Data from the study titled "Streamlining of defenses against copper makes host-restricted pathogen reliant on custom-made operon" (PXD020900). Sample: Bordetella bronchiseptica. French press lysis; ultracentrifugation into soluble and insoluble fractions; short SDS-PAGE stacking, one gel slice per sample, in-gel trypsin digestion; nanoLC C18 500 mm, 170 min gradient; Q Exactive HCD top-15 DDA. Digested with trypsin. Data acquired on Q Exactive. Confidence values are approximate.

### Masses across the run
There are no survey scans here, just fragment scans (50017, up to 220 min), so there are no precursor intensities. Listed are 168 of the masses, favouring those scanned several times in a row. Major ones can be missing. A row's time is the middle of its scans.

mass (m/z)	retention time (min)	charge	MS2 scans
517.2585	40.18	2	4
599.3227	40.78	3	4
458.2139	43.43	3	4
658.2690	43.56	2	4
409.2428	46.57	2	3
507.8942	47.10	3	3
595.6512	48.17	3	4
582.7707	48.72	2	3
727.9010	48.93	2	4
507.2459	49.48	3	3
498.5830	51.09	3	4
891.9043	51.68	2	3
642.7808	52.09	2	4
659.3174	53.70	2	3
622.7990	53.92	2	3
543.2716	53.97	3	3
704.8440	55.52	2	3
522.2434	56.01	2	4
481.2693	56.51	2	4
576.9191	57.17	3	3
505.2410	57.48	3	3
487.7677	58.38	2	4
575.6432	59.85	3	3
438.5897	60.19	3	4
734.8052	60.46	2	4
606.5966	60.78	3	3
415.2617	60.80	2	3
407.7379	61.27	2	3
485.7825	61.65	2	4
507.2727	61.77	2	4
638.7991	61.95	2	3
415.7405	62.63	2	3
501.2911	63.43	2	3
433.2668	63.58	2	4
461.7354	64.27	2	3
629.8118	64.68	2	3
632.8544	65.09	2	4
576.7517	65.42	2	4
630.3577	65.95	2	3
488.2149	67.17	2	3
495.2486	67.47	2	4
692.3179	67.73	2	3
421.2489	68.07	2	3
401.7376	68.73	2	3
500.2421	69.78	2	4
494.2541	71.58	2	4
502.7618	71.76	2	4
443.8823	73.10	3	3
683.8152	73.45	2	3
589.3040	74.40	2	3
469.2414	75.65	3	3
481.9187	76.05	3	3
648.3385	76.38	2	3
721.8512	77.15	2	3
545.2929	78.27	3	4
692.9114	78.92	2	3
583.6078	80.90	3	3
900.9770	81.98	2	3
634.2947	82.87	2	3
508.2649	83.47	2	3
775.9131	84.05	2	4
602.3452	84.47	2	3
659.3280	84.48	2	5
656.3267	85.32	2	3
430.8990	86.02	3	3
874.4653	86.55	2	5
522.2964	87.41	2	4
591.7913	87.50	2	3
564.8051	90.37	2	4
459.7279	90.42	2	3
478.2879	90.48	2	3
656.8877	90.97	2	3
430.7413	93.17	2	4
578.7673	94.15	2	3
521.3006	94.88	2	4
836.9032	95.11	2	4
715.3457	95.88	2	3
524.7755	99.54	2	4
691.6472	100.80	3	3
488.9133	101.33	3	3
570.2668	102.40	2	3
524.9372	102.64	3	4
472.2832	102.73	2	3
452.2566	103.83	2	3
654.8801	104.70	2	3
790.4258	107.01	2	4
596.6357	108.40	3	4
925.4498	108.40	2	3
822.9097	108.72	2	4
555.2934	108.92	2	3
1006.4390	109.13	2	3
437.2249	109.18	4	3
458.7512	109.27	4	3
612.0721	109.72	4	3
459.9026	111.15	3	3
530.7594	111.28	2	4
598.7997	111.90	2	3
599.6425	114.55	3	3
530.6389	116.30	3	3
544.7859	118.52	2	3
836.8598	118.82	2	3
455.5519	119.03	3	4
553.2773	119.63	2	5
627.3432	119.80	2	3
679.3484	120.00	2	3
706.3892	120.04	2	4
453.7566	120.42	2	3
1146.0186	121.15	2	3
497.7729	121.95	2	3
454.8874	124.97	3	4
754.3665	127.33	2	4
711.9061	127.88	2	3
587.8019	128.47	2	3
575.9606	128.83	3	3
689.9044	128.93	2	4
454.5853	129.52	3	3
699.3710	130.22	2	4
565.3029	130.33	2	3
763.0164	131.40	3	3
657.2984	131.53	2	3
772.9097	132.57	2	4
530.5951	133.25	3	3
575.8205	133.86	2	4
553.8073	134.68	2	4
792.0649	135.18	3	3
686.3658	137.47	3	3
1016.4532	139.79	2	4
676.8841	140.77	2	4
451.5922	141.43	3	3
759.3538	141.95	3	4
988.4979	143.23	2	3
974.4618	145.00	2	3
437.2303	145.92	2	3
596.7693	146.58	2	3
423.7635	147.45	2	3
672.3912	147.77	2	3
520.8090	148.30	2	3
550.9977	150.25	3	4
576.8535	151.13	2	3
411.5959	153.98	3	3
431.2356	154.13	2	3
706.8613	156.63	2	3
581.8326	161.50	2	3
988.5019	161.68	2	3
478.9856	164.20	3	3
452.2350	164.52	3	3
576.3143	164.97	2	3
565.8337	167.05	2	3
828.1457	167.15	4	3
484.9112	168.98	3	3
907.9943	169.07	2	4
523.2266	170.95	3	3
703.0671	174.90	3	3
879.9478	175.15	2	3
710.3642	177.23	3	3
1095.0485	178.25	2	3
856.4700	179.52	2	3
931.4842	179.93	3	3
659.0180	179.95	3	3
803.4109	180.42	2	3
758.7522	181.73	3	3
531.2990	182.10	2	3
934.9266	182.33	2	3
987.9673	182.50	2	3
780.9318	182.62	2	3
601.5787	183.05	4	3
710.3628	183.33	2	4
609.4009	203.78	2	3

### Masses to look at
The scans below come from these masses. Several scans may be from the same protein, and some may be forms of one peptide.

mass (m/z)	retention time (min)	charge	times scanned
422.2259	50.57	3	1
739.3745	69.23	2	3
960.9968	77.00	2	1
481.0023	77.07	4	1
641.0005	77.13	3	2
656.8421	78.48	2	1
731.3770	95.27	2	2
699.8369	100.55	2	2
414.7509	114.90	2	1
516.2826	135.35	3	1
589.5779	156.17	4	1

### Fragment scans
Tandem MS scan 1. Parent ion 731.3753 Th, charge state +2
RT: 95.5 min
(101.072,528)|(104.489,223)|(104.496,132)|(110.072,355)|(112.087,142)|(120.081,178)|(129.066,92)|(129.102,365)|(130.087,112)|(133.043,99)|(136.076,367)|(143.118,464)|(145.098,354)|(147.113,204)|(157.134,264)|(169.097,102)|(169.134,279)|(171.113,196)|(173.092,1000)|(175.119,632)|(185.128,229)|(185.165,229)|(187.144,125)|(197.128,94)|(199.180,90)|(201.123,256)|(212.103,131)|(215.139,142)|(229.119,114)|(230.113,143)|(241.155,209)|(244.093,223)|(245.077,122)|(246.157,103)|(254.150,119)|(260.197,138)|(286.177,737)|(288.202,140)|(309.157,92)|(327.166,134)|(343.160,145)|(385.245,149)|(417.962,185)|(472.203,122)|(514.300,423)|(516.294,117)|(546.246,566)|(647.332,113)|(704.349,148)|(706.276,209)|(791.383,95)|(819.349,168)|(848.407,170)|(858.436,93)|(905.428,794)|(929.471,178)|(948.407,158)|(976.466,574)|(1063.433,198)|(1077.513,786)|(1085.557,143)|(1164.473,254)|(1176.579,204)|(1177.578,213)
Candidate peptides:
#1 TAIVTAGGSGMGAAAAR | 99%
Protein: Oxidoreductase, short chain dehydrogenase/reductase family protein (L490_1067, A0ABR4RB08)
Interpreted peaks:
(101.072,528) [?]|(104.489,223) [?]|(104.496,132) [?]|(110.072,355) [?]|(112.087,142) [R-NH3 immonium]|(120.081,178) [?]|(129.066,92) [?]|(129.102,365) [?]|(130.087,112) [?]|(133.043,99) [?]|(136.076,367) [?]|(143.118,464) [?]|(145.098,354) [a2+]|(147.113,204) [?]|(157.134,264) [?]|(169.097,102) [?]|(169.134,279) [?]|(171.113,196) [?]|(173.092,1000) [b2+]|(175.119,632) [y1+]|(185.128,229) [?]|(185.165,229) [?]|(187.144,125) [?]|(197.128,94) [?]|(199.180,90) [?]|(201.123,256) [?]|(212.103,131) [internal TAG-H2O]|(215.139,142) [?]|(229.119,114) [?]|(230.113,143) [internal TAG]|(241.155,209) [?]|(244.093,223) [?]|(245.077,122) [?]|(246.157,103) [y2+]|(254.150,119) [?]|(260.197,138) [?]|(286.177,737) [b3+]|(288.202,140) [?]|(309.157,92) [?]|(327.166,134) [?]|(343.160,145) [?]|(385.245,149) [b4+]|(417.962,185) [?]|(472.203,122) [?]|(514.300,423) [?]|(516.294,117) [y6+]|(546.246,566) [?]|(647.332,113) [y7+]|(704.349,148) [y8+]|(706.276,209) [?]|(791.383,95) [y9+]|(819.349,168) [?]|(848.407,170) [y10+]|(858.436,93) [?]|(905.428,794) [y11+]|(929.471,178) [?]|(948.407,158) [?]|(976.466,574) [y12+]|(1063.433,198) [?]|(1077.513,786) [y13+]|(1085.557,143) [?]|(1164.473,254) [?]|(1176.579,204) [y14+]|(1177.578,213) [y14+ isotope]

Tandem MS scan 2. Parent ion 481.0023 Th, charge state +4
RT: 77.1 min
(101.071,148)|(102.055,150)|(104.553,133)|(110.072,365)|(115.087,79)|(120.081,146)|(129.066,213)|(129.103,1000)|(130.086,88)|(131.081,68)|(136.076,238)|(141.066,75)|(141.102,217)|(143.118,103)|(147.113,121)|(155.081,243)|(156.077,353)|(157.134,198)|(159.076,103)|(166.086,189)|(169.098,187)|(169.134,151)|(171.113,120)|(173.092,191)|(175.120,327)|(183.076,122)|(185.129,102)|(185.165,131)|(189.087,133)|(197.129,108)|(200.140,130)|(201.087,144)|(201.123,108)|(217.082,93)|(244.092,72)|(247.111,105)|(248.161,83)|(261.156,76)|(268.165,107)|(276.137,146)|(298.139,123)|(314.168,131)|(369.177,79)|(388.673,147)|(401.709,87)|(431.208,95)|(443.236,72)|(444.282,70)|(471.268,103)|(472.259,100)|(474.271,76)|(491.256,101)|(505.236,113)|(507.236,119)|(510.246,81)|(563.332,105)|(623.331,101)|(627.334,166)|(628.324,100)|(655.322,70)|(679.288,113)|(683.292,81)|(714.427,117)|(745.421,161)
Candidate peptides:
#1 EAIVAKPAEAGAADPVM[+15.9949]KH | 90%
Protein: Lon protease (lon_2, A0ABR4R9Y2)
Interpreted peaks:
(101.071,148) [?]|(102.055,150) [a1+]|(104.553,133) [?]|(110.072,365) [H immonium]|(115.087,79) [?]|(120.081,146) [?]|(129.066,213) [?]|(129.103,1000) [?]|(130.086,88) [?]|(131.081,68) [?]|(136.076,238) [?]|(141.066,75) [?]|(141.102,217) [?]|(143.118,103) [?]|(147.113,121) [?]|(155.081,243) [?]|(156.077,353) [y1+]|(157.134,198) [?]|(159.076,103) [?]|(166.086,189) [?]|(169.098,187) [?]|(169.134,151) [?]|(171.113,120) [?]|(173.092,191) [a2+]|(175.120,327) [?]|(183.076,122) [b2-H2O+]|(185.129,102) [?]|(185.165,131) [?]|(189.087,133) [?]|(197.129,108) [?]|(200.140,130) [?]|(201.087,144) [b2+]|(201.123,108) [?]|(217.082,93) [?]|(244.092,72) [?]|(247.111,105) [?]|(248.161,83) [?]|(261.156,76) [?]|(268.165,107) [?]|(276.137,146) [?]|(298.139,123) [?]|(314.168,131) [b3+]|(369.177,79) [?]|(388.673,147) [?]|(401.709,87) [?]|(431.208,95) [y3+]|(443.236,72) [?]|(444.282,70) [?]|(471.268,103) [?]|(472.259,100) [?]|(474.271,76) [?]|(491.256,101) [?]|(505.236,113) [?]|(507.236,119) [?]|(510.246,81) [?]|(563.332,105) [y5-CH4SO+]|(623.331,101) [?]|(627.334,166) [y5+]|(628.324,100) [?]|(655.322,70) [y13++]|(679.288,113) [?]|(683.292,81) [?]|(714.427,117) [?]|(745.421,161) [?]

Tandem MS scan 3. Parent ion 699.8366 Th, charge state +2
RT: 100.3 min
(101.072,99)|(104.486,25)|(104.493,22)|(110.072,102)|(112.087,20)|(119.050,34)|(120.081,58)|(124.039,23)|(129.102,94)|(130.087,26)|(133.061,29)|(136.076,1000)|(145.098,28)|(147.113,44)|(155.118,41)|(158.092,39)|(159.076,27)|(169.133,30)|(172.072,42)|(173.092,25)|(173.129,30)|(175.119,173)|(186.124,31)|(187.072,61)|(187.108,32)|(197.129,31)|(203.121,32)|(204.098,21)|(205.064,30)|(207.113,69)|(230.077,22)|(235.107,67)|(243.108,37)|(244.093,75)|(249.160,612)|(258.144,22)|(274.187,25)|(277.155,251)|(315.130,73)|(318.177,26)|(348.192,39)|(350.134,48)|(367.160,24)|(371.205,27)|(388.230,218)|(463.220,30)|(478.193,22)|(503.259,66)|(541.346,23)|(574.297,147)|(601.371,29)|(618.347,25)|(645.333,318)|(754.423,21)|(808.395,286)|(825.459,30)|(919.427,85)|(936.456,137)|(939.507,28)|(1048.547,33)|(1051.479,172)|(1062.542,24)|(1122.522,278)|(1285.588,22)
Candidate peptides:
#1 LYADQYAADNVR | 99%
Protein: Oxidoreductase, short chain dehydrogenase/reductase family protein (L490_1067, A0ABR4RB08)
Interpreted peaks:
(101.072,99) [Q immonium]|(104.486,25) [?]|(104.493,22) [?]|(110.072,102) [?]|(112.087,20) [R-NH3 immonium]|(119.050,34) [?]|(120.081,58) [?]|(124.039,23) [?]|(129.102,94) [?]|(130.087,26) [?]|(133.061,29) [?]|(136.076,1000) [Y immonium]|(145.098,28) [?]|(147.113,44) [?]|(155.118,41) [?]|(158.092,39) [y1-NH3+]|(159.076,27) [internal AD-CO]|(169.133,30) [?]|(172.072,42) [?]|(173.092,25) [?]|(173.129,30) [?]|(175.119,173) [y1+]|(186.124,31) [?]|(187.072,61) [internal AD]|(187.108,32) [?]|(197.129,31) [?]|(203.121,32) [?]|(204.098,21) [?]|(205.064,30) [?]|(207.113,69) [internal YA-CO]|(230.077,22) [internal DN]|(235.107,67) [internal YA]|(243.108,37) [?]|(244.093,75) [internal DQ]|(249.160,612) [a2+]|(258.144,22) [?]|(274.187,25) [y2+]|(277.155,251) [b2+]|(315.130,73) [internal ADQ]|(318.177,26) [?]|(348.192,39) [b3+]|(350.134,48) [internal YAD]|(367.160,24) [?]|(371.205,27) [y3-NH3+]|(388.230,218) [y3+]|(463.220,30) [b4+]|(478.193,22) [internal YADQ]|(503.259,66) [y4+]|(541.346,23) [?]|(574.297,147) [y5+]|(601.371,29) [?]|(618.347,25) [?]|(645.333,318) [y6+]|(754.423,21) [?]|(808.395,286) [y7+]|(825.459,30) [?]|(919.427,85) [y8-NH3+]|(936.456,137) [y8+]|(939.507,28) [?]|(1048.547,33) [?]|(1051.479,172) [y9+]|(1062.542,24) [?]|(1122.522,278) [y10+]|(1285.588,22) [y11+]

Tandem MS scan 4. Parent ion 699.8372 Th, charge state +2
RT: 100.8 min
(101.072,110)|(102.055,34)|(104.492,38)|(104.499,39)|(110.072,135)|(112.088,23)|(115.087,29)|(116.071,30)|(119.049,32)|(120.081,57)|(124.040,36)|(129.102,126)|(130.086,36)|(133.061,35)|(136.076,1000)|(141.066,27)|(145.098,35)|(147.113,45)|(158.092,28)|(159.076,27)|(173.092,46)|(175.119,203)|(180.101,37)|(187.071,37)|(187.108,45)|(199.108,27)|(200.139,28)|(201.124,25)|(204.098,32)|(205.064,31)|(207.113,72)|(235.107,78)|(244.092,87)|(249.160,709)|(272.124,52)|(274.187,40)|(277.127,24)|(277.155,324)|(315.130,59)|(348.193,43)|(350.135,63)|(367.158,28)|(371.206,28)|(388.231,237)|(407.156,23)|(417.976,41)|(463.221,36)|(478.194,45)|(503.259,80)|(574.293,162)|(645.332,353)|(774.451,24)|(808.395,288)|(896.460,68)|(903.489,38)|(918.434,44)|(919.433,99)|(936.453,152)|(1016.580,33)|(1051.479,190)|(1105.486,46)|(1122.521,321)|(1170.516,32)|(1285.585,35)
Same precursor as scan 3. The peaks in common include that scan's y4+, y5+, y6+, y7+, y8+, y9+, y10+ and y11+.
Candidate peptides:
#1 LYADQYAADNVR | 99%
Protein: Oxidoreductase, short chain dehydrogenase/reductase family protein (L490_1067, A0ABR4RB08)
Interpreted peaks:
(101.072,110) [Q immonium]|(102.055,34) [?]|(104.492,38) [?]|(104.499,39) [?]|(110.072,135) [?]|(112.088,23) [R-NH3 immonium]|(115.087,29) [?]|(116.071,30) [?]|(119.049,32) [?]|(120.081,57) [?]|(124.040,36) [?]|(129.102,126) [?]|(130.086,36) [?]|(133.061,35) [?]|(136.076,1000) [Y immonium]|(141.066,27) [?]|(145.098,35) [?]|(147.113,45) [?]|(158.092,28) [y1-NH3+]|(159.076,27) [internal AD-CO]|(173.092,46) [?]|(175.119,203) [y1+]|(180.101,37) [?]|(187.071,37) [internal AD]|(187.108,45) [?]|(199.108,27) [?]|(200.139,28) [?]|(201.124,25) [?]|(204.098,32) [?]|(205.064,31) [?]|(207.113,72) [internal YA-CO]|(235.107,78) [internal YA]|(244.092,87) [internal DQ]|(249.160,709) [a2+]|(272.124,52) [?]|(274.187,40) [y2+]|(277.127,24) [?]|(277.155,324) [b2+]|(315.130,59) [internal ADQ]|(348.193,43) [b3+]|(350.135,63) [internal YAD]|(367.158,28) [?]|(371.206,28) [y3-NH3+]|(388.231,237) [y3+]|(407.156,23) [internal DQY]|(417.976,41) [?]|(463.221,36) [b4+]|(478.194,45) [internal YADQ]|(503.259,80) [y4+]|(574.293,162) [y5+]|(645.332,353) [y6+]|(774.451,24) [?]|(808.395,288) [y7+]|(896.460,68) [?]|(903.489,38) [?]|(918.434,44) [y8-H2O+]|(919.433,99) [y8-NH3+]|(936.453,152) [y8+]|(1016.580,33) [?]|(1051.479,190) [y9+]|(1105.486,46) [y10-NH3+]|(1122.521,321) [y10+]|(1170.516,32) [?]|(1285.585,35) [y11+]

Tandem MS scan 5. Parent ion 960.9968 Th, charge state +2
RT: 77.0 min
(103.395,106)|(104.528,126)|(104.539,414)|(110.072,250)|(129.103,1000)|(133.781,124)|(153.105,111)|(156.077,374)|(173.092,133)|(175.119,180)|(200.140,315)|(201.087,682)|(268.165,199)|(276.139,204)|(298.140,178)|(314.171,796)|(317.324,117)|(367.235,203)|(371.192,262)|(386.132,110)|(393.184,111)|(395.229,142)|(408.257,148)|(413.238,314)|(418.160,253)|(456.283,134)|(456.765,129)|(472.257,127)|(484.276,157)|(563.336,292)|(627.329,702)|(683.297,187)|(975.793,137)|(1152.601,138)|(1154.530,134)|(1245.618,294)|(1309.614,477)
The same neutral mass as scan 2, at another charge and at about the same time. The peaks in common include scan 2's b2+, b3+, y1+ and y5+.
Candidate peptides:
#1 EAIVAKPAEAGAADPVM[+15.9949]KH | 90%
Protein: Lon protease (lon_2, A0ABR4R9Y2)
Interpreted peaks:
(103.395,106) [?]|(104.528,126) [?]|(104.539,414) [?]|(110.072,250) [H immonium]|(129.103,1000) [?]|(133.781,124) [?]|(153.105,111) [?]|(156.077,374) [y1+]|(173.092,133) [a2+]|(175.119,180) [?]|(200.140,315) [internal AK]|(201.087,682) [b2+]|(268.165,199) [?]|(276.139,204) [internal M[+15.9949]K]|(298.140,178) [internal PAE]|(314.171,796) [b3+]|(317.324,117) [?]|(367.235,203) [?]|(371.192,262) [?]|(386.132,110) [?]|(393.184,111) [?]|(395.229,142) [b4-H2O+]|(408.257,148) [?]|(413.238,314) [b4+]|(418.160,253) [?]|(456.283,134) [a5+]|(456.765,129) [?]|(472.257,127) [internal PVM[+15.9949]K]|(484.276,157) [b5+]|(563.336,292) [?]|(627.329,702) [y5+]|(683.297,187) [?]|(975.793,137) [?]|(1152.601,138) [?]|(1154.530,134) [?]|(1245.618,294) [y13-CH4SO+]|(1309.614,477) [y13+]

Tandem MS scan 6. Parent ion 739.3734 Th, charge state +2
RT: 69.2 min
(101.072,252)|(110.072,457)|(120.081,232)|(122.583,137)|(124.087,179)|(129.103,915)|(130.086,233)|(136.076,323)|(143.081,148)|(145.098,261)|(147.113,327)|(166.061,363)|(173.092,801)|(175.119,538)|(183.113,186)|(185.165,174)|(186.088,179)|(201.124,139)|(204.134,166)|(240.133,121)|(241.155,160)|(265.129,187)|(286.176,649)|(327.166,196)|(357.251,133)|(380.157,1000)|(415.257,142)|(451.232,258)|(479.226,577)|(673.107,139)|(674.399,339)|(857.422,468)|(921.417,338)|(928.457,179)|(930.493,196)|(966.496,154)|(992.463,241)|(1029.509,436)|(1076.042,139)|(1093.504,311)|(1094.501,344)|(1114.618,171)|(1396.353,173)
Against scan 1, the neutral mass is about 16.00 Da heavier. Shared peaks include that scan's b2+, b3+ and y1+. Shifted by that mass: that scan's y11+ to 921.42, y12+ to 992.46, y13+ to 1093.50.
Candidate peptides:
#1 TAIVTAGGSGM[+15.9949]GAAAAR | 90%
Protein: Oxidoreductase, short chain dehydrogenase/reductase family protein (L490_1067, A0ABR4RB08)
Interpreted peaks:
(101.072,252) [?]|(110.072,457) [?]|(120.081,232) [?]|(122.583,137) [?]|(124.087,179) [?]|(129.103,915) [?]|(130.086,233) [?]|(136.076,323) [?]|(143.081,148) [?]|(145.098,261) [a2+]|(147.113,327) [?]|(166.061,363) [?]|(173.092,801) [b2+]|(175.119,538) [y1+]|(183.113,186) [?]|(185.165,174) [?]|(186.088,179) [internal AGG]|(201.124,139) [?]|(204.134,166) [?]|(240.133,121) [?]|(241.155,160) [?]|(265.129,187) [?]|(286.176,649) [b3+]|(327.166,196) [?]|(357.251,133) [?]|(380.157,1000) [?]|(415.257,142) [?]|(451.232,258) [?]|(479.226,577) [?]|(673.107,139) [?]|(674.399,339) [?]|(857.422,468) [y11-CH4SO+]|(921.417,338) [y11+]|(928.457,179) [y12-CH4SO+]|(930.493,196) [?]|(966.496,154) [?]|(992.463,241) [y12+]|(1029.509,436) [y13-CH4SO+]|(1076.042,139) [?]|(1093.504,311) [y13+]|(1094.501,344) [y13+ isotope]|(1114.618,171) [?]|(1396.353,173) [?]

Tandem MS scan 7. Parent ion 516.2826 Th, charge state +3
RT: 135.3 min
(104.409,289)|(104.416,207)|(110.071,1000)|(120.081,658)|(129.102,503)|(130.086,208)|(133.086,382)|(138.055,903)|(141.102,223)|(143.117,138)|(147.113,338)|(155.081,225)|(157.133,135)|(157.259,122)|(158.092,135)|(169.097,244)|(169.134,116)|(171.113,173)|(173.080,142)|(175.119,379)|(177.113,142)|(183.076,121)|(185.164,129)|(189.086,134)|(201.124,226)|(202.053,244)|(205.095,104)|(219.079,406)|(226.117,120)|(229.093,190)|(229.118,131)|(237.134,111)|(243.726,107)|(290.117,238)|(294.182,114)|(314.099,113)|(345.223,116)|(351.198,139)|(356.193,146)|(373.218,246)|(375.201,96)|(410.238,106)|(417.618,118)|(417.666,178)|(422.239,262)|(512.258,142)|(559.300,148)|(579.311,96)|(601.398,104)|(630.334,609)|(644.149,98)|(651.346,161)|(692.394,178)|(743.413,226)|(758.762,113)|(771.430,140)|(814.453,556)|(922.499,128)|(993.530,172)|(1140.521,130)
Candidate peptides:
#1 LGFVHAGTITQAGFK | 99%
Protein: FR47-like protein (L490_3718, A0ABR4RMM5)
Interpreted peaks:
(104.409,289) [?]|(104.416,207) [?]|(110.071,1000) [H immonium]|(120.081,658) [F immonium]|(129.102,503) [y1-H2O+]|(130.086,208) [y1-NH3+]|(133.086,382) [?]|(138.055,903) [?]|(141.102,223) [?]|(143.117,138) [a2+]|(147.113,338) [y1+]|(155.081,225) [?]|(157.133,135) [?]|(157.259,122) [?]|(158.092,135) [?]|(169.097,244) [?]|(169.134,116) [?]|(171.113,173) [b2+]|(173.080,142) [?]|(175.119,379) [?]|(177.113,142) [?]|(183.076,121) [?]|(185.164,129) [?]|(189.086,134) [?]|(201.124,226) [?]|(202.053,244) [?]|(205.095,104) [?]|(219.079,406) [?]|(226.117,120) [?]|(229.093,190) [?]|(229.118,131) [?]|(237.134,111) [?]|(243.726,107) [?]|(290.117,238) [?]|(294.182,114) [y2+]|(314.099,113) [?]|(345.223,116) [?]|(351.198,139) [y3+]|(356.193,146) [?]|(373.218,246) [?]|(375.201,96) [?]|(410.238,106) [?]|(417.618,118) [?]|(417.666,178) [?]|(422.239,262) [y4+]|(512.258,142) [?]|(559.300,148) [?]|(579.311,96) [?]|(601.398,104) [?]|(630.334,609) [?]|(644.149,98) [?]|(651.346,161) [y6+]|(692.394,178) [?]|(743.413,226) [?]|(758.762,113) [?]|(771.430,140) [?]|(814.453,556) [?]|(922.499,128) [y9+]|(993.530,172) [y10+]|(1140.521,130) [?]
Likely also present: AM[+15.9949]AIAWPTR (2+), giving 175.12: y1+; 219.08: b2+; 290.12: b3+; 373.22: y3+; 559.30: y4+; 630.33: y5+; 814.45: y7+

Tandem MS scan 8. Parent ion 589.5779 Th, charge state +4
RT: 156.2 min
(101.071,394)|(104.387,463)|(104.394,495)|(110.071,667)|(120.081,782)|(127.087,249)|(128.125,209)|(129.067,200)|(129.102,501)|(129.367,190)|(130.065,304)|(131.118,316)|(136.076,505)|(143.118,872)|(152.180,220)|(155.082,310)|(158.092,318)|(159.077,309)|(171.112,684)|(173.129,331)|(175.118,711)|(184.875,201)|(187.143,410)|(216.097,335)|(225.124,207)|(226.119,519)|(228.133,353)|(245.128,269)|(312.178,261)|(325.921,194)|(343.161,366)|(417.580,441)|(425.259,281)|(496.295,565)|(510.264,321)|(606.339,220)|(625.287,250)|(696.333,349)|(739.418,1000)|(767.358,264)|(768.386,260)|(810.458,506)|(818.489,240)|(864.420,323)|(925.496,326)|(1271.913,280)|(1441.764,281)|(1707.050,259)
Candidate peptides:
#1 LQQVHVLVGGIDATNAGSVALHR | 90%
Protein: FR47-like protein (L490_3718, A0ABR4RMM5)
Interpreted peaks:
(101.071,394) [Q immonium]|(104.387,463) [?]|(104.394,495) [?]|(110.071,667) [H immonium]|(120.081,782) [?]|(127.087,249) [?]|(128.125,209) [?]|(129.067,200) [?]|(129.102,501) [?]|(129.367,190) [?]|(130.065,304) [?]|(131.118,316) [?]|(136.076,505) [?]|(143.118,872) [?]|(152.180,220) [?]|(155.082,310) [?]|(158.092,318) [y1-NH3+]|(159.077,309) [?]|(171.112,684) [?]|(173.129,331) [?]|(175.118,711) [y1+]|(184.875,201) [?]|(187.143,410) [?]|(216.097,335) [internal AGS]|(225.124,207) [b2-NH3+]|(226.119,519) [?]|(228.133,353) [internal GGI]|(245.128,269) [?]|(312.178,261) [y2+]|(325.921,194) [?]|(343.161,366) [internal GGID]|(417.580,441) [?]|(425.259,281) [y3+]|(496.295,565) [y4+]|(510.264,321) [?]|(606.339,220) [b5+]|(625.287,250) [?]|(696.333,349) [?]|(739.418,1000) [y7+]|(767.358,264) [?]|(768.386,260) [?]|(810.458,506) [y8+]|(818.489,240) [b7+]|(864.420,323) [?]|(925.496,326) [?]|(1271.913,280) [?]|(1441.764,281) [?]|(1707.050,259) [?]

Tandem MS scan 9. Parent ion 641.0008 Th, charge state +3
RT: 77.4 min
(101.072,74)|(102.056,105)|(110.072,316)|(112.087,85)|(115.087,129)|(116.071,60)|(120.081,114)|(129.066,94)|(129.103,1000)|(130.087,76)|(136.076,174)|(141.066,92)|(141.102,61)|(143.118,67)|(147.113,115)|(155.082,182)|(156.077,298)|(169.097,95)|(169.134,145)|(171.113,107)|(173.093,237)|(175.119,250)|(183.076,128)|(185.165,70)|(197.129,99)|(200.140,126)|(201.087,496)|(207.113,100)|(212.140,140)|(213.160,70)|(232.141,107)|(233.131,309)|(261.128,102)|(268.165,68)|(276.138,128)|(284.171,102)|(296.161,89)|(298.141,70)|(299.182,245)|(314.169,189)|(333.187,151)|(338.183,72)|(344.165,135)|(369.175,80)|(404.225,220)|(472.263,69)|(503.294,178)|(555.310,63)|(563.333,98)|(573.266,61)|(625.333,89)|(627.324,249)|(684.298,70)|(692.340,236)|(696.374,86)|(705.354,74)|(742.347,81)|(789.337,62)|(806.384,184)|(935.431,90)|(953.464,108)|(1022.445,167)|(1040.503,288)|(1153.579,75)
Same neutral mass as scan 2, in a different charge state and at about the same time. Recurring here: that scan's b2+, b3+, y1+ and y5+.
Candidate peptides:
#1 EAIVAKPAEAGAADPVM[+15.9949]KH | 90%
Protein: Lon protease (lon_2, A0ABR4R9Y2)
Interpreted peaks:
(101.072,74) [?]|(102.056,105) [a1+]|(110.072,316) [H immonium]|(112.087,85) [?]|(115.087,129) [?]|(116.071,60) [?]|(120.081,114) [?]|(129.066,94) [?]|(129.103,1000) [?]|(130.087,76) [?]|(136.076,174) [?]|(141.066,92) [?]|(141.102,61) [?]|(143.118,67) [?]|(147.113,115) [?]|(155.082,182) [?]|(156.077,298) [y1+]|(169.097,95) [?]|(169.134,145) [?]|(171.113,107) [?]|(173.093,237) [a2+]|(175.119,250) [?]|(183.076,128) [b2-H2O+]|(185.165,70) [?]|(197.129,99) [?]|(200.140,126) [?]|(201.087,496) [b2+]|(207.113,100) [?]|(212.140,140) [?]|(213.160,70) [?]|(232.141,107) [?]|(233.131,309) [?]|(261.128,102) [?]|(268.165,68) [?]|(276.138,128) [?]|(284.171,102) [y2+]|(296.161,89) [b3-H2O+]|(298.141,70) [internal PAE]|(299.182,245) [?]|(314.169,189) [b3+]|(333.187,151) [?]|(338.183,72) [?]|(344.165,135) [internal PVM[+15.9949]]|(369.175,80) [internal PAEA]|(404.225,220) [?]|(472.263,69) [?]|(503.294,178) [?]|(555.310,63) [?]|(563.333,98) [?]|(573.266,61) [?]|(625.333,89) [?]|(627.324,249) [y5+]|(684.298,70) [?]|(692.340,236) [?]|(696.374,86) [b15++]|(705.354,74) [?]|(742.347,81) [y6+]|(789.337,62) [?]|(806.384,184) [?]|(935.431,90) [?]|(953.464,108) [?]|(1022.445,167) [?]|(1040.503,288) [?]|(1153.579,75) [?]

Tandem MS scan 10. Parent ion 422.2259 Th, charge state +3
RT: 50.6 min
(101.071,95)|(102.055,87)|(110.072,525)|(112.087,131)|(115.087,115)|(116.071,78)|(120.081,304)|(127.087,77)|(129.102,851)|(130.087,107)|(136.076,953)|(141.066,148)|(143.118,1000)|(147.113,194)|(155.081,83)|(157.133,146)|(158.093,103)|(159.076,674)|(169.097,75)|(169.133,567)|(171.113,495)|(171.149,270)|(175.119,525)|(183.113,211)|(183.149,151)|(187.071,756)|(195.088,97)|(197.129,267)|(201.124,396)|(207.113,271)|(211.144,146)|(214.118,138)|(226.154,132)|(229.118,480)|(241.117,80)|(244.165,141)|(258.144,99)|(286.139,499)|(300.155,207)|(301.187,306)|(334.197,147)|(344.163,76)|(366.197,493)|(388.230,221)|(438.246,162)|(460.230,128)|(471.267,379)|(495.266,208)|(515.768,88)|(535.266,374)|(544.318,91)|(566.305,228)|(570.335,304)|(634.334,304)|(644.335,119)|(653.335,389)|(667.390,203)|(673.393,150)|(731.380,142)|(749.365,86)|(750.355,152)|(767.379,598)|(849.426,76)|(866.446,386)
Candidate peptides:
#1 IDAVVNSAGHGPK | 99%
Protein: Oxidoreductase, short chain dehydrogenase/reductase family protein (L490_1067, A0ABR4RB08)
Interpreted peaks:
(101.071,95) [?]|(102.055,87) [?]|(110.072,525) [H immonium]|(112.087,131) [?]|(115.087,115) [?]|(116.071,78) [?]|(120.081,304) [?]|(127.087,77) [?]|(129.102,851) [y1-H2O+]|(130.087,107) [y1-NH3+]|(136.076,953) [?]|(141.066,148) [?]|(143.118,1000) [?]|(147.113,194) [y1+]|(155.081,83) [?]|(157.133,146) [?]|(158.093,103) [?]|(159.076,674) [?]|(169.097,75) [?]|(169.133,567) [?]|(171.113,495) [?]|(171.149,270) [?]|(175.119,525) [?]|(183.113,211) [?]|(183.149,151) [?]|(187.071,756) [?]|(195.088,97) [?]|(197.129,267) [?]|(201.124,396) [a2+]|(207.113,271) [?]|(211.144,146) [?]|(214.118,138) [?]|(226.154,132) [y2-H2O+]|(229.118,480) [b2+]|(241.117,80) [?]|(244.165,141) [y2+]|(258.144,99) [?]|(286.139,499) [internal DAV]|(300.155,207) [b3+]|(301.187,306) [y3+]|(334.197,147) [?]|(344.163,76) [?]|(366.197,493) [?]|(388.230,221) [?]|(438.246,162) [y4+]|(460.230,128) [?]|(471.267,379) [?]|(495.266,208) [y5+]|(515.768,88) [?]|(535.266,374) [?]|(544.318,91) [?]|(566.305,228) [y6+]|(570.335,304) [?]|(634.334,304) [?]|(644.335,119) [?]|(653.335,389) [y7+]|(667.390,203) [?]|(673.393,150) [?]|(731.380,142) [?]|(749.365,86) [y8-H2O+]|(750.355,152) [y8-NH3+]|(767.379,598) [y8+]|(849.426,76) [y9-NH3+]|(866.446,386) [y9+]

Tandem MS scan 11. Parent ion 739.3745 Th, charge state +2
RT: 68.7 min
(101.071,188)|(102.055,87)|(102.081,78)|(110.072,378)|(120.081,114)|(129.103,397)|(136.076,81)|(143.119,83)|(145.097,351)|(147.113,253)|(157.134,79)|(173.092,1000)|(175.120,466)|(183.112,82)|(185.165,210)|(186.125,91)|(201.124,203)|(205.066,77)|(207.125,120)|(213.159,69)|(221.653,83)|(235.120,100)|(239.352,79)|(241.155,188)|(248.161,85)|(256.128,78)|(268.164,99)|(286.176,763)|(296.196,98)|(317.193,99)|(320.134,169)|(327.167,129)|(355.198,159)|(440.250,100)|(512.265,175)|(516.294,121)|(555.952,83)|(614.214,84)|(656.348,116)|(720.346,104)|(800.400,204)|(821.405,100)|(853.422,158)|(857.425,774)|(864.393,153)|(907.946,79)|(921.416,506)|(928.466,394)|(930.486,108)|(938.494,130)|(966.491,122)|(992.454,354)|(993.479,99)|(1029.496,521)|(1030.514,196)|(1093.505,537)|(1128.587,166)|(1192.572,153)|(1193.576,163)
The same precursor as scan 6. The peaks in common include scan 6's b2+, b3+, y1+, y11+, y12+ and y13+.
Candidate peptides:
#1 TAIVTAGGSGM[+15.9949]GAAAAR | 99%
Protein: Oxidoreductase, short chain dehydrogenase/reductase family protein (L490_1067, A0ABR4RB08)
Interpreted peaks:
(101.071,188) [?]|(102.055,87) [?]|(102.081,78) [?]|(110.072,378) [?]|(120.081,114) [?]|(129.103,397) [?]|(136.076,81) [?]|(143.119,83) [?]|(145.097,351) [a2+]|(147.113,253) [?]|(157.134,79) [?]|(173.092,1000) [b2+]|(175.120,466) [y1+]|(183.112,82) [?]|(185.165,210) [?]|(186.125,91) [?]|(201.124,203) [?]|(205.066,77) [?]|(207.125,120) [?]|(213.159,69) [?]|(221.653,83) [?]|(235.120,100) [?]|(239.352,79) [?]|(241.155,188) [?]|(248.161,85) [?]|(256.128,78) [?]|(268.164,99) [b3-H2O+]|(286.176,763) [b3+]|(296.196,98) [?]|(317.193,99) [y3+]|(320.134,169) [?]|(327.167,129) [?]|(355.198,159) [?]|(440.250,100) [?]|(512.265,175) [?]|(516.294,121) [y6+]|(555.952,83) [?]|(614.214,84) [?]|(656.348,116) [y8-CH4SO+]|(720.346,104) [y8+]|(800.400,204) [y10-CH4SO+]|(821.405,100) [?]|(853.422,158) [?]|(857.425,774) [y11-CH4SO+]|(864.393,153) [y10+]|(907.946,79) [?]|(921.416,506) [y11+]|(928.466,394) [?]|(930.486,108) [?]|(938.494,130) [?]|(966.491,122) [?]|(992.454,354) [y12+]|(993.479,99) [?]|(1029.496,521) [?]|(1030.514,196) [?]|(1093.505,537) [y13+]|(1128.587,166) [?]|(1192.572,153) [y14+]|(1193.576,163) [y14+ isotope]

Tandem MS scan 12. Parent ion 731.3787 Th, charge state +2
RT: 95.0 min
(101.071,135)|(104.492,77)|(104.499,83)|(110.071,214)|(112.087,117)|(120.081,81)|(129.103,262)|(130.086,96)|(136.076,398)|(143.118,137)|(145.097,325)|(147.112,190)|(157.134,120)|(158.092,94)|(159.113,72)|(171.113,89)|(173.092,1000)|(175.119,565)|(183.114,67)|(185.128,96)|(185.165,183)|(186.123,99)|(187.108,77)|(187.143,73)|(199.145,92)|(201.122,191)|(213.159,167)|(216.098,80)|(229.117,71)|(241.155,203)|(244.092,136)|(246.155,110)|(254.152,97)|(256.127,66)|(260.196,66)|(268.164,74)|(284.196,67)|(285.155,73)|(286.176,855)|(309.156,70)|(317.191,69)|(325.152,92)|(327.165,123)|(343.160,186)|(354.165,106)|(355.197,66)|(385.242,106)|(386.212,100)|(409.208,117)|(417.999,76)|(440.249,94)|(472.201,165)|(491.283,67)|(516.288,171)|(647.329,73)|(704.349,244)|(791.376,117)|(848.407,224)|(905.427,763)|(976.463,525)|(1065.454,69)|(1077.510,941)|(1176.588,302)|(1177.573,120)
Same precursor as scan 1. The peaks in common include that scan's y7+, y8+, y9+, y10+, y11+, y12+, y13+ and y14+.
Candidate peptides:
#1 TAIVTAGGSGMGAAAAR | 99%
Protein: Oxidoreductase, short chain dehydrogenase/reductase family protein (L490_1067, A0ABR4RB08)
Interpreted peaks:
(101.071,135) [?]|(104.492,77) [?]|(104.499,83) [?]|(110.071,214) [?]|(112.087,117) [R-NH3 immonium]|(120.081,81) [?]|(129.103,262) [?]|(130.086,96) [?]|(136.076,398) [?]|(143.118,137) [?]|(145.097,325) [a2+]|(147.112,190) [?]|(157.134,120) [internal AI-CO]|(158.092,94) [y1-NH3+]|(159.113,72) [?]|(171.113,89) [?]|(173.092,1000) [b2+]|(175.119,565) [y1+]|(183.114,67) [internal VT-H2O]|(185.128,96) [internal AI]|(185.165,183) [internal IV-CO]|(186.123,99) [?]|(187.108,77) [?]|(187.143,73) [?]|(199.145,92) [?]|(201.122,191) [internal VT]|(213.159,167) [internal IV]|(216.098,80) [?]|(229.117,71) [?]|(241.155,203) [?]|(244.092,136) [?]|(246.155,110) [y2+]|(254.152,97) [?]|(256.127,66) [?]|(260.196,66) [?]|(268.164,74) [b3-H2O+]|(284.196,67) [internal AIV]|(285.155,73) [internal AAAA]|(286.176,855) [b3+]|(309.156,70) [?]|(317.191,69) [y3+]|(325.152,92) [?]|(327.165,123) [?]|(343.160,186) [?]|(354.165,106) [?]|(355.197,66) [?]|(385.242,106) [b4+]|(386.212,100) [?]|(409.208,117) [?]|(417.999,76) [?]|(440.249,94) [?]|(472.201,165) [?]|(491.283,67) [?]|(516.288,171) [y6+]|(647.329,73) [y7+]|(704.349,244) [y8+]|(791.376,117) [y9+]|(848.407,224) [y10+]|(905.427,763) [y11+]|(976.463,525) [y12+]|(1065.454,69) [?]|(1077.510,941) [y13+]|(1176.588,302) [y14+]|(1177.573,120) [?]

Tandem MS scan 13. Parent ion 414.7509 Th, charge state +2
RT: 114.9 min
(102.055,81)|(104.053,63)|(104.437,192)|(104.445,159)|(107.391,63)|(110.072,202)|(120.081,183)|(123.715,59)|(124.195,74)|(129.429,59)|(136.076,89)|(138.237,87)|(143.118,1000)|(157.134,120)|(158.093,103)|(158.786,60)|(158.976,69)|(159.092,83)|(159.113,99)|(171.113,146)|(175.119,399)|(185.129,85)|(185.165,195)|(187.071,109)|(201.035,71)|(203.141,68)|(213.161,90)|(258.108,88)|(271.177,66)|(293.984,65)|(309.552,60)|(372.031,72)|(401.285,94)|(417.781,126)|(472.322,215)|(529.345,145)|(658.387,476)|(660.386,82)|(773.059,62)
Candidate peptides:
#1 GLGEALLR | 70%
Protein: FR47-like protein (L490_3718, A0ABR4RMM5), if the peptide is right
Interpreted peaks:
(102.055,81) [E immonium]|(104.053,63) [?]|(104.437,192) [?]|(104.445,159) [?]|(107.391,63) [?]|(110.072,202) [?]|(120.081,183) [?]|(123.715,59) [?]|(124.195,74) [?]|(129.429,59) [?]|(136.076,89) [?]|(138.237,87) [?]|(143.118,1000) [a2+]|(157.134,120) [internal AL-CO]|(158.093,103) [y1-NH3+]|(158.786,60) [?]|(158.976,69) [?]|(159.092,83) [?]|(159.113,99) [?]|(171.113,146) [b2+]|(175.119,399) [y1+]|(185.129,85) [internal AL]|(185.165,195) [?]|(187.071,109) [internal GE]|(201.035,71) [?]|(203.141,68) [?]|(213.161,90) [?]|(258.108,88) [internal GEA]|(271.177,66) [y2-NH3+]|(293.984,65) [?]|(309.552,60) [?]|(372.031,72) [?]|(401.285,94) [y3+]|(417.781,126) [?]|(472.322,215) [y4+]|(529.345,145) [?]|(658.387,476) [y6+]|(660.386,82) [?]|(773.059,62) [?]

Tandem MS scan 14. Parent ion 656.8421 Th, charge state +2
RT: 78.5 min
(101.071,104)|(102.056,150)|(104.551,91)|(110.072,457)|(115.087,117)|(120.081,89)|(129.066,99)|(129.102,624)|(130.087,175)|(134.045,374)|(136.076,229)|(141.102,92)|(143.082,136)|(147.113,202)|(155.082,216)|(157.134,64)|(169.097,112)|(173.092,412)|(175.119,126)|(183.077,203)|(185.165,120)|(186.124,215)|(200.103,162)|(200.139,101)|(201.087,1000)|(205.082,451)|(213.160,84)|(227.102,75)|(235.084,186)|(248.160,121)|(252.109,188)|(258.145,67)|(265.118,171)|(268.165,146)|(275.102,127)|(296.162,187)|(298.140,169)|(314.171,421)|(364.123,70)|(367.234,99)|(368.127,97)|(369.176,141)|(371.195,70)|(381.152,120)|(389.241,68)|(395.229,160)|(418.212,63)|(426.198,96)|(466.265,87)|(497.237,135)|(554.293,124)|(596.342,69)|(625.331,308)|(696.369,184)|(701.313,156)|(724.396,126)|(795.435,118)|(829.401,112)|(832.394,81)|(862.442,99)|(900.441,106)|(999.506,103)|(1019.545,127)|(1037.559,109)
Compared with scan 5, the neutral mass is about 608.31 Da lighter. The peaks in common include scan 5's b2+ and b3+. Moved by the same mass: that scan's y13+ to 701.31 (y8+ here).
Candidate peptides:
#1 EAIVAKPAEAGAAD | 99%
Protein: Lon protease (lon_2, A0ABR4R9Y2)
Interpreted peaks:
(101.071,104) [?]|(102.056,150) [a1+]|(104.551,91) [?]|(110.072,457) [?]|(115.087,117) [?]|(120.081,89) [?]|(129.066,99) [?]|(129.102,624) [?]|(130.087,175) [?]|(134.045,374) [y1+]|(136.076,229) [?]|(141.102,92) [?]|(143.082,136) [?]|(147.113,202) [?]|(155.082,216) [?]|(157.134,64) [?]|(169.097,112) [?]|(173.092,412) [a2+]|(175.119,126) [?]|(183.077,203) [b2-H2O+]|(185.165,120) [?]|(186.124,215) [?]|(200.103,162) [internal AGA]|(200.139,101) [?]|(201.087,1000) [b2+]|(205.082,451) [y2+]|(213.160,84) [?]|(227.102,75) [?]|(235.084,186) [?]|(248.160,121) [?]|(252.109,188) [?]|(258.145,67) [?]|(265.118,171) [?]|(268.165,146) [?]|(275.102,127) [?]|(296.162,187) [b3-H2O+]|(298.140,169) [internal PAE]|(314.171,421) [b3+]|(364.123,70) [?]|(367.234,99) [?]|(368.127,97) [?]|(369.176,141) [internal PAEA]|(371.195,70) [?]|(381.152,120) [?]|(389.241,68) [?]|(395.229,160) [b4-H2O+]|(418.212,63) [?]|(426.198,96) [internal PAEAG]|(466.265,87) [b5-H2O+]|(497.237,135) [internal PAEAGA]|(554.293,124) [?]|(596.342,69) [?]|(625.331,308) [?]|(696.369,184) [?]|(701.313,156) [y8+]|(724.396,126) [?]|(795.435,118) [?]|(829.401,112) [y9+]|(832.394,81) [?]|(862.442,99) [?]|(900.441,106) [y10+]|(999.506,103) [y11+]|(1019.545,127) [b11-H2O+]|(1037.559,109) [b11+]

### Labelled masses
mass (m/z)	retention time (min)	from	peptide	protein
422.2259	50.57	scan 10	IDAVVNSAGHGPK	Oxidoreductase, short chain dehydrogenase/reductase family protein (A0ABR4RB08)
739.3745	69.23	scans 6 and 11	TAIVTAGGSGM[+15.9949]GAAAAR	Oxidoreductase, short chain dehydrogenase/reductase family protein (A0ABR4RB08)
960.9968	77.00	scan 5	EAIVAKPAEAGAADPVM[+15.9949]KH	Lon protease (A0ABR4R9Y2)
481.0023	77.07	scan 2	EAIVAKPAEAGAADPVM[+15.9949]KH	Lon protease (A0ABR4R9Y2)
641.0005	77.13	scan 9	EAIVAKPAEAGAADPVM[+15.9949]KH	Lon protease (A0ABR4R9Y2)
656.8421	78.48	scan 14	EAIVAKPAEAGAAD	Lon protease (A0ABR4R9Y2)
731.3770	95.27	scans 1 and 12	TAIVTAGGSGMGAAAAR	Oxidoreductase, short chain dehydrogenase/reductase family protein (A0ABR4RB08)
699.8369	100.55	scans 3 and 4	LYADQYAADNVR	Oxidoreductase, short chain dehydrogenase/reductase family protein (A0ABR4RB08)
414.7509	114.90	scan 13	GLGEALLR (uncertain)	FR47-like protein (A0ABR4RMM5), if the peptide is right
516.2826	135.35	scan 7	LGFVHAGTITQAGFK	FR47-like protein (A0ABR4RMM5)
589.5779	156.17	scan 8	LQQVHVLVGGIDATNAGSVALHR	FR47-like protein (A0ABR4RMM5)

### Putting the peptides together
- Scans 1, 3, 4, 6, 10, 11 and 12: 3 peptides of Oxidoreductase, short chain dehydrogenase/reductase family protein (L490_1067, A0ABR4RB08). These scans cover residues 6-22, 76-88 and 160-171 of its 234 residues.
- Scans 2, 5, 9 and 14: 2 peptides of Lon protease (lon_2, A0ABR4R9Y2). These scans cover residues 799-817 of its 817 residues.
- Scans 7 and 8: 2 peptides of FR47-like protein (L490_3718, A0ABR4RMM5). These scans cover residues 123-145 and 147-161 of its 184 residues. Scan 13 may belong here too.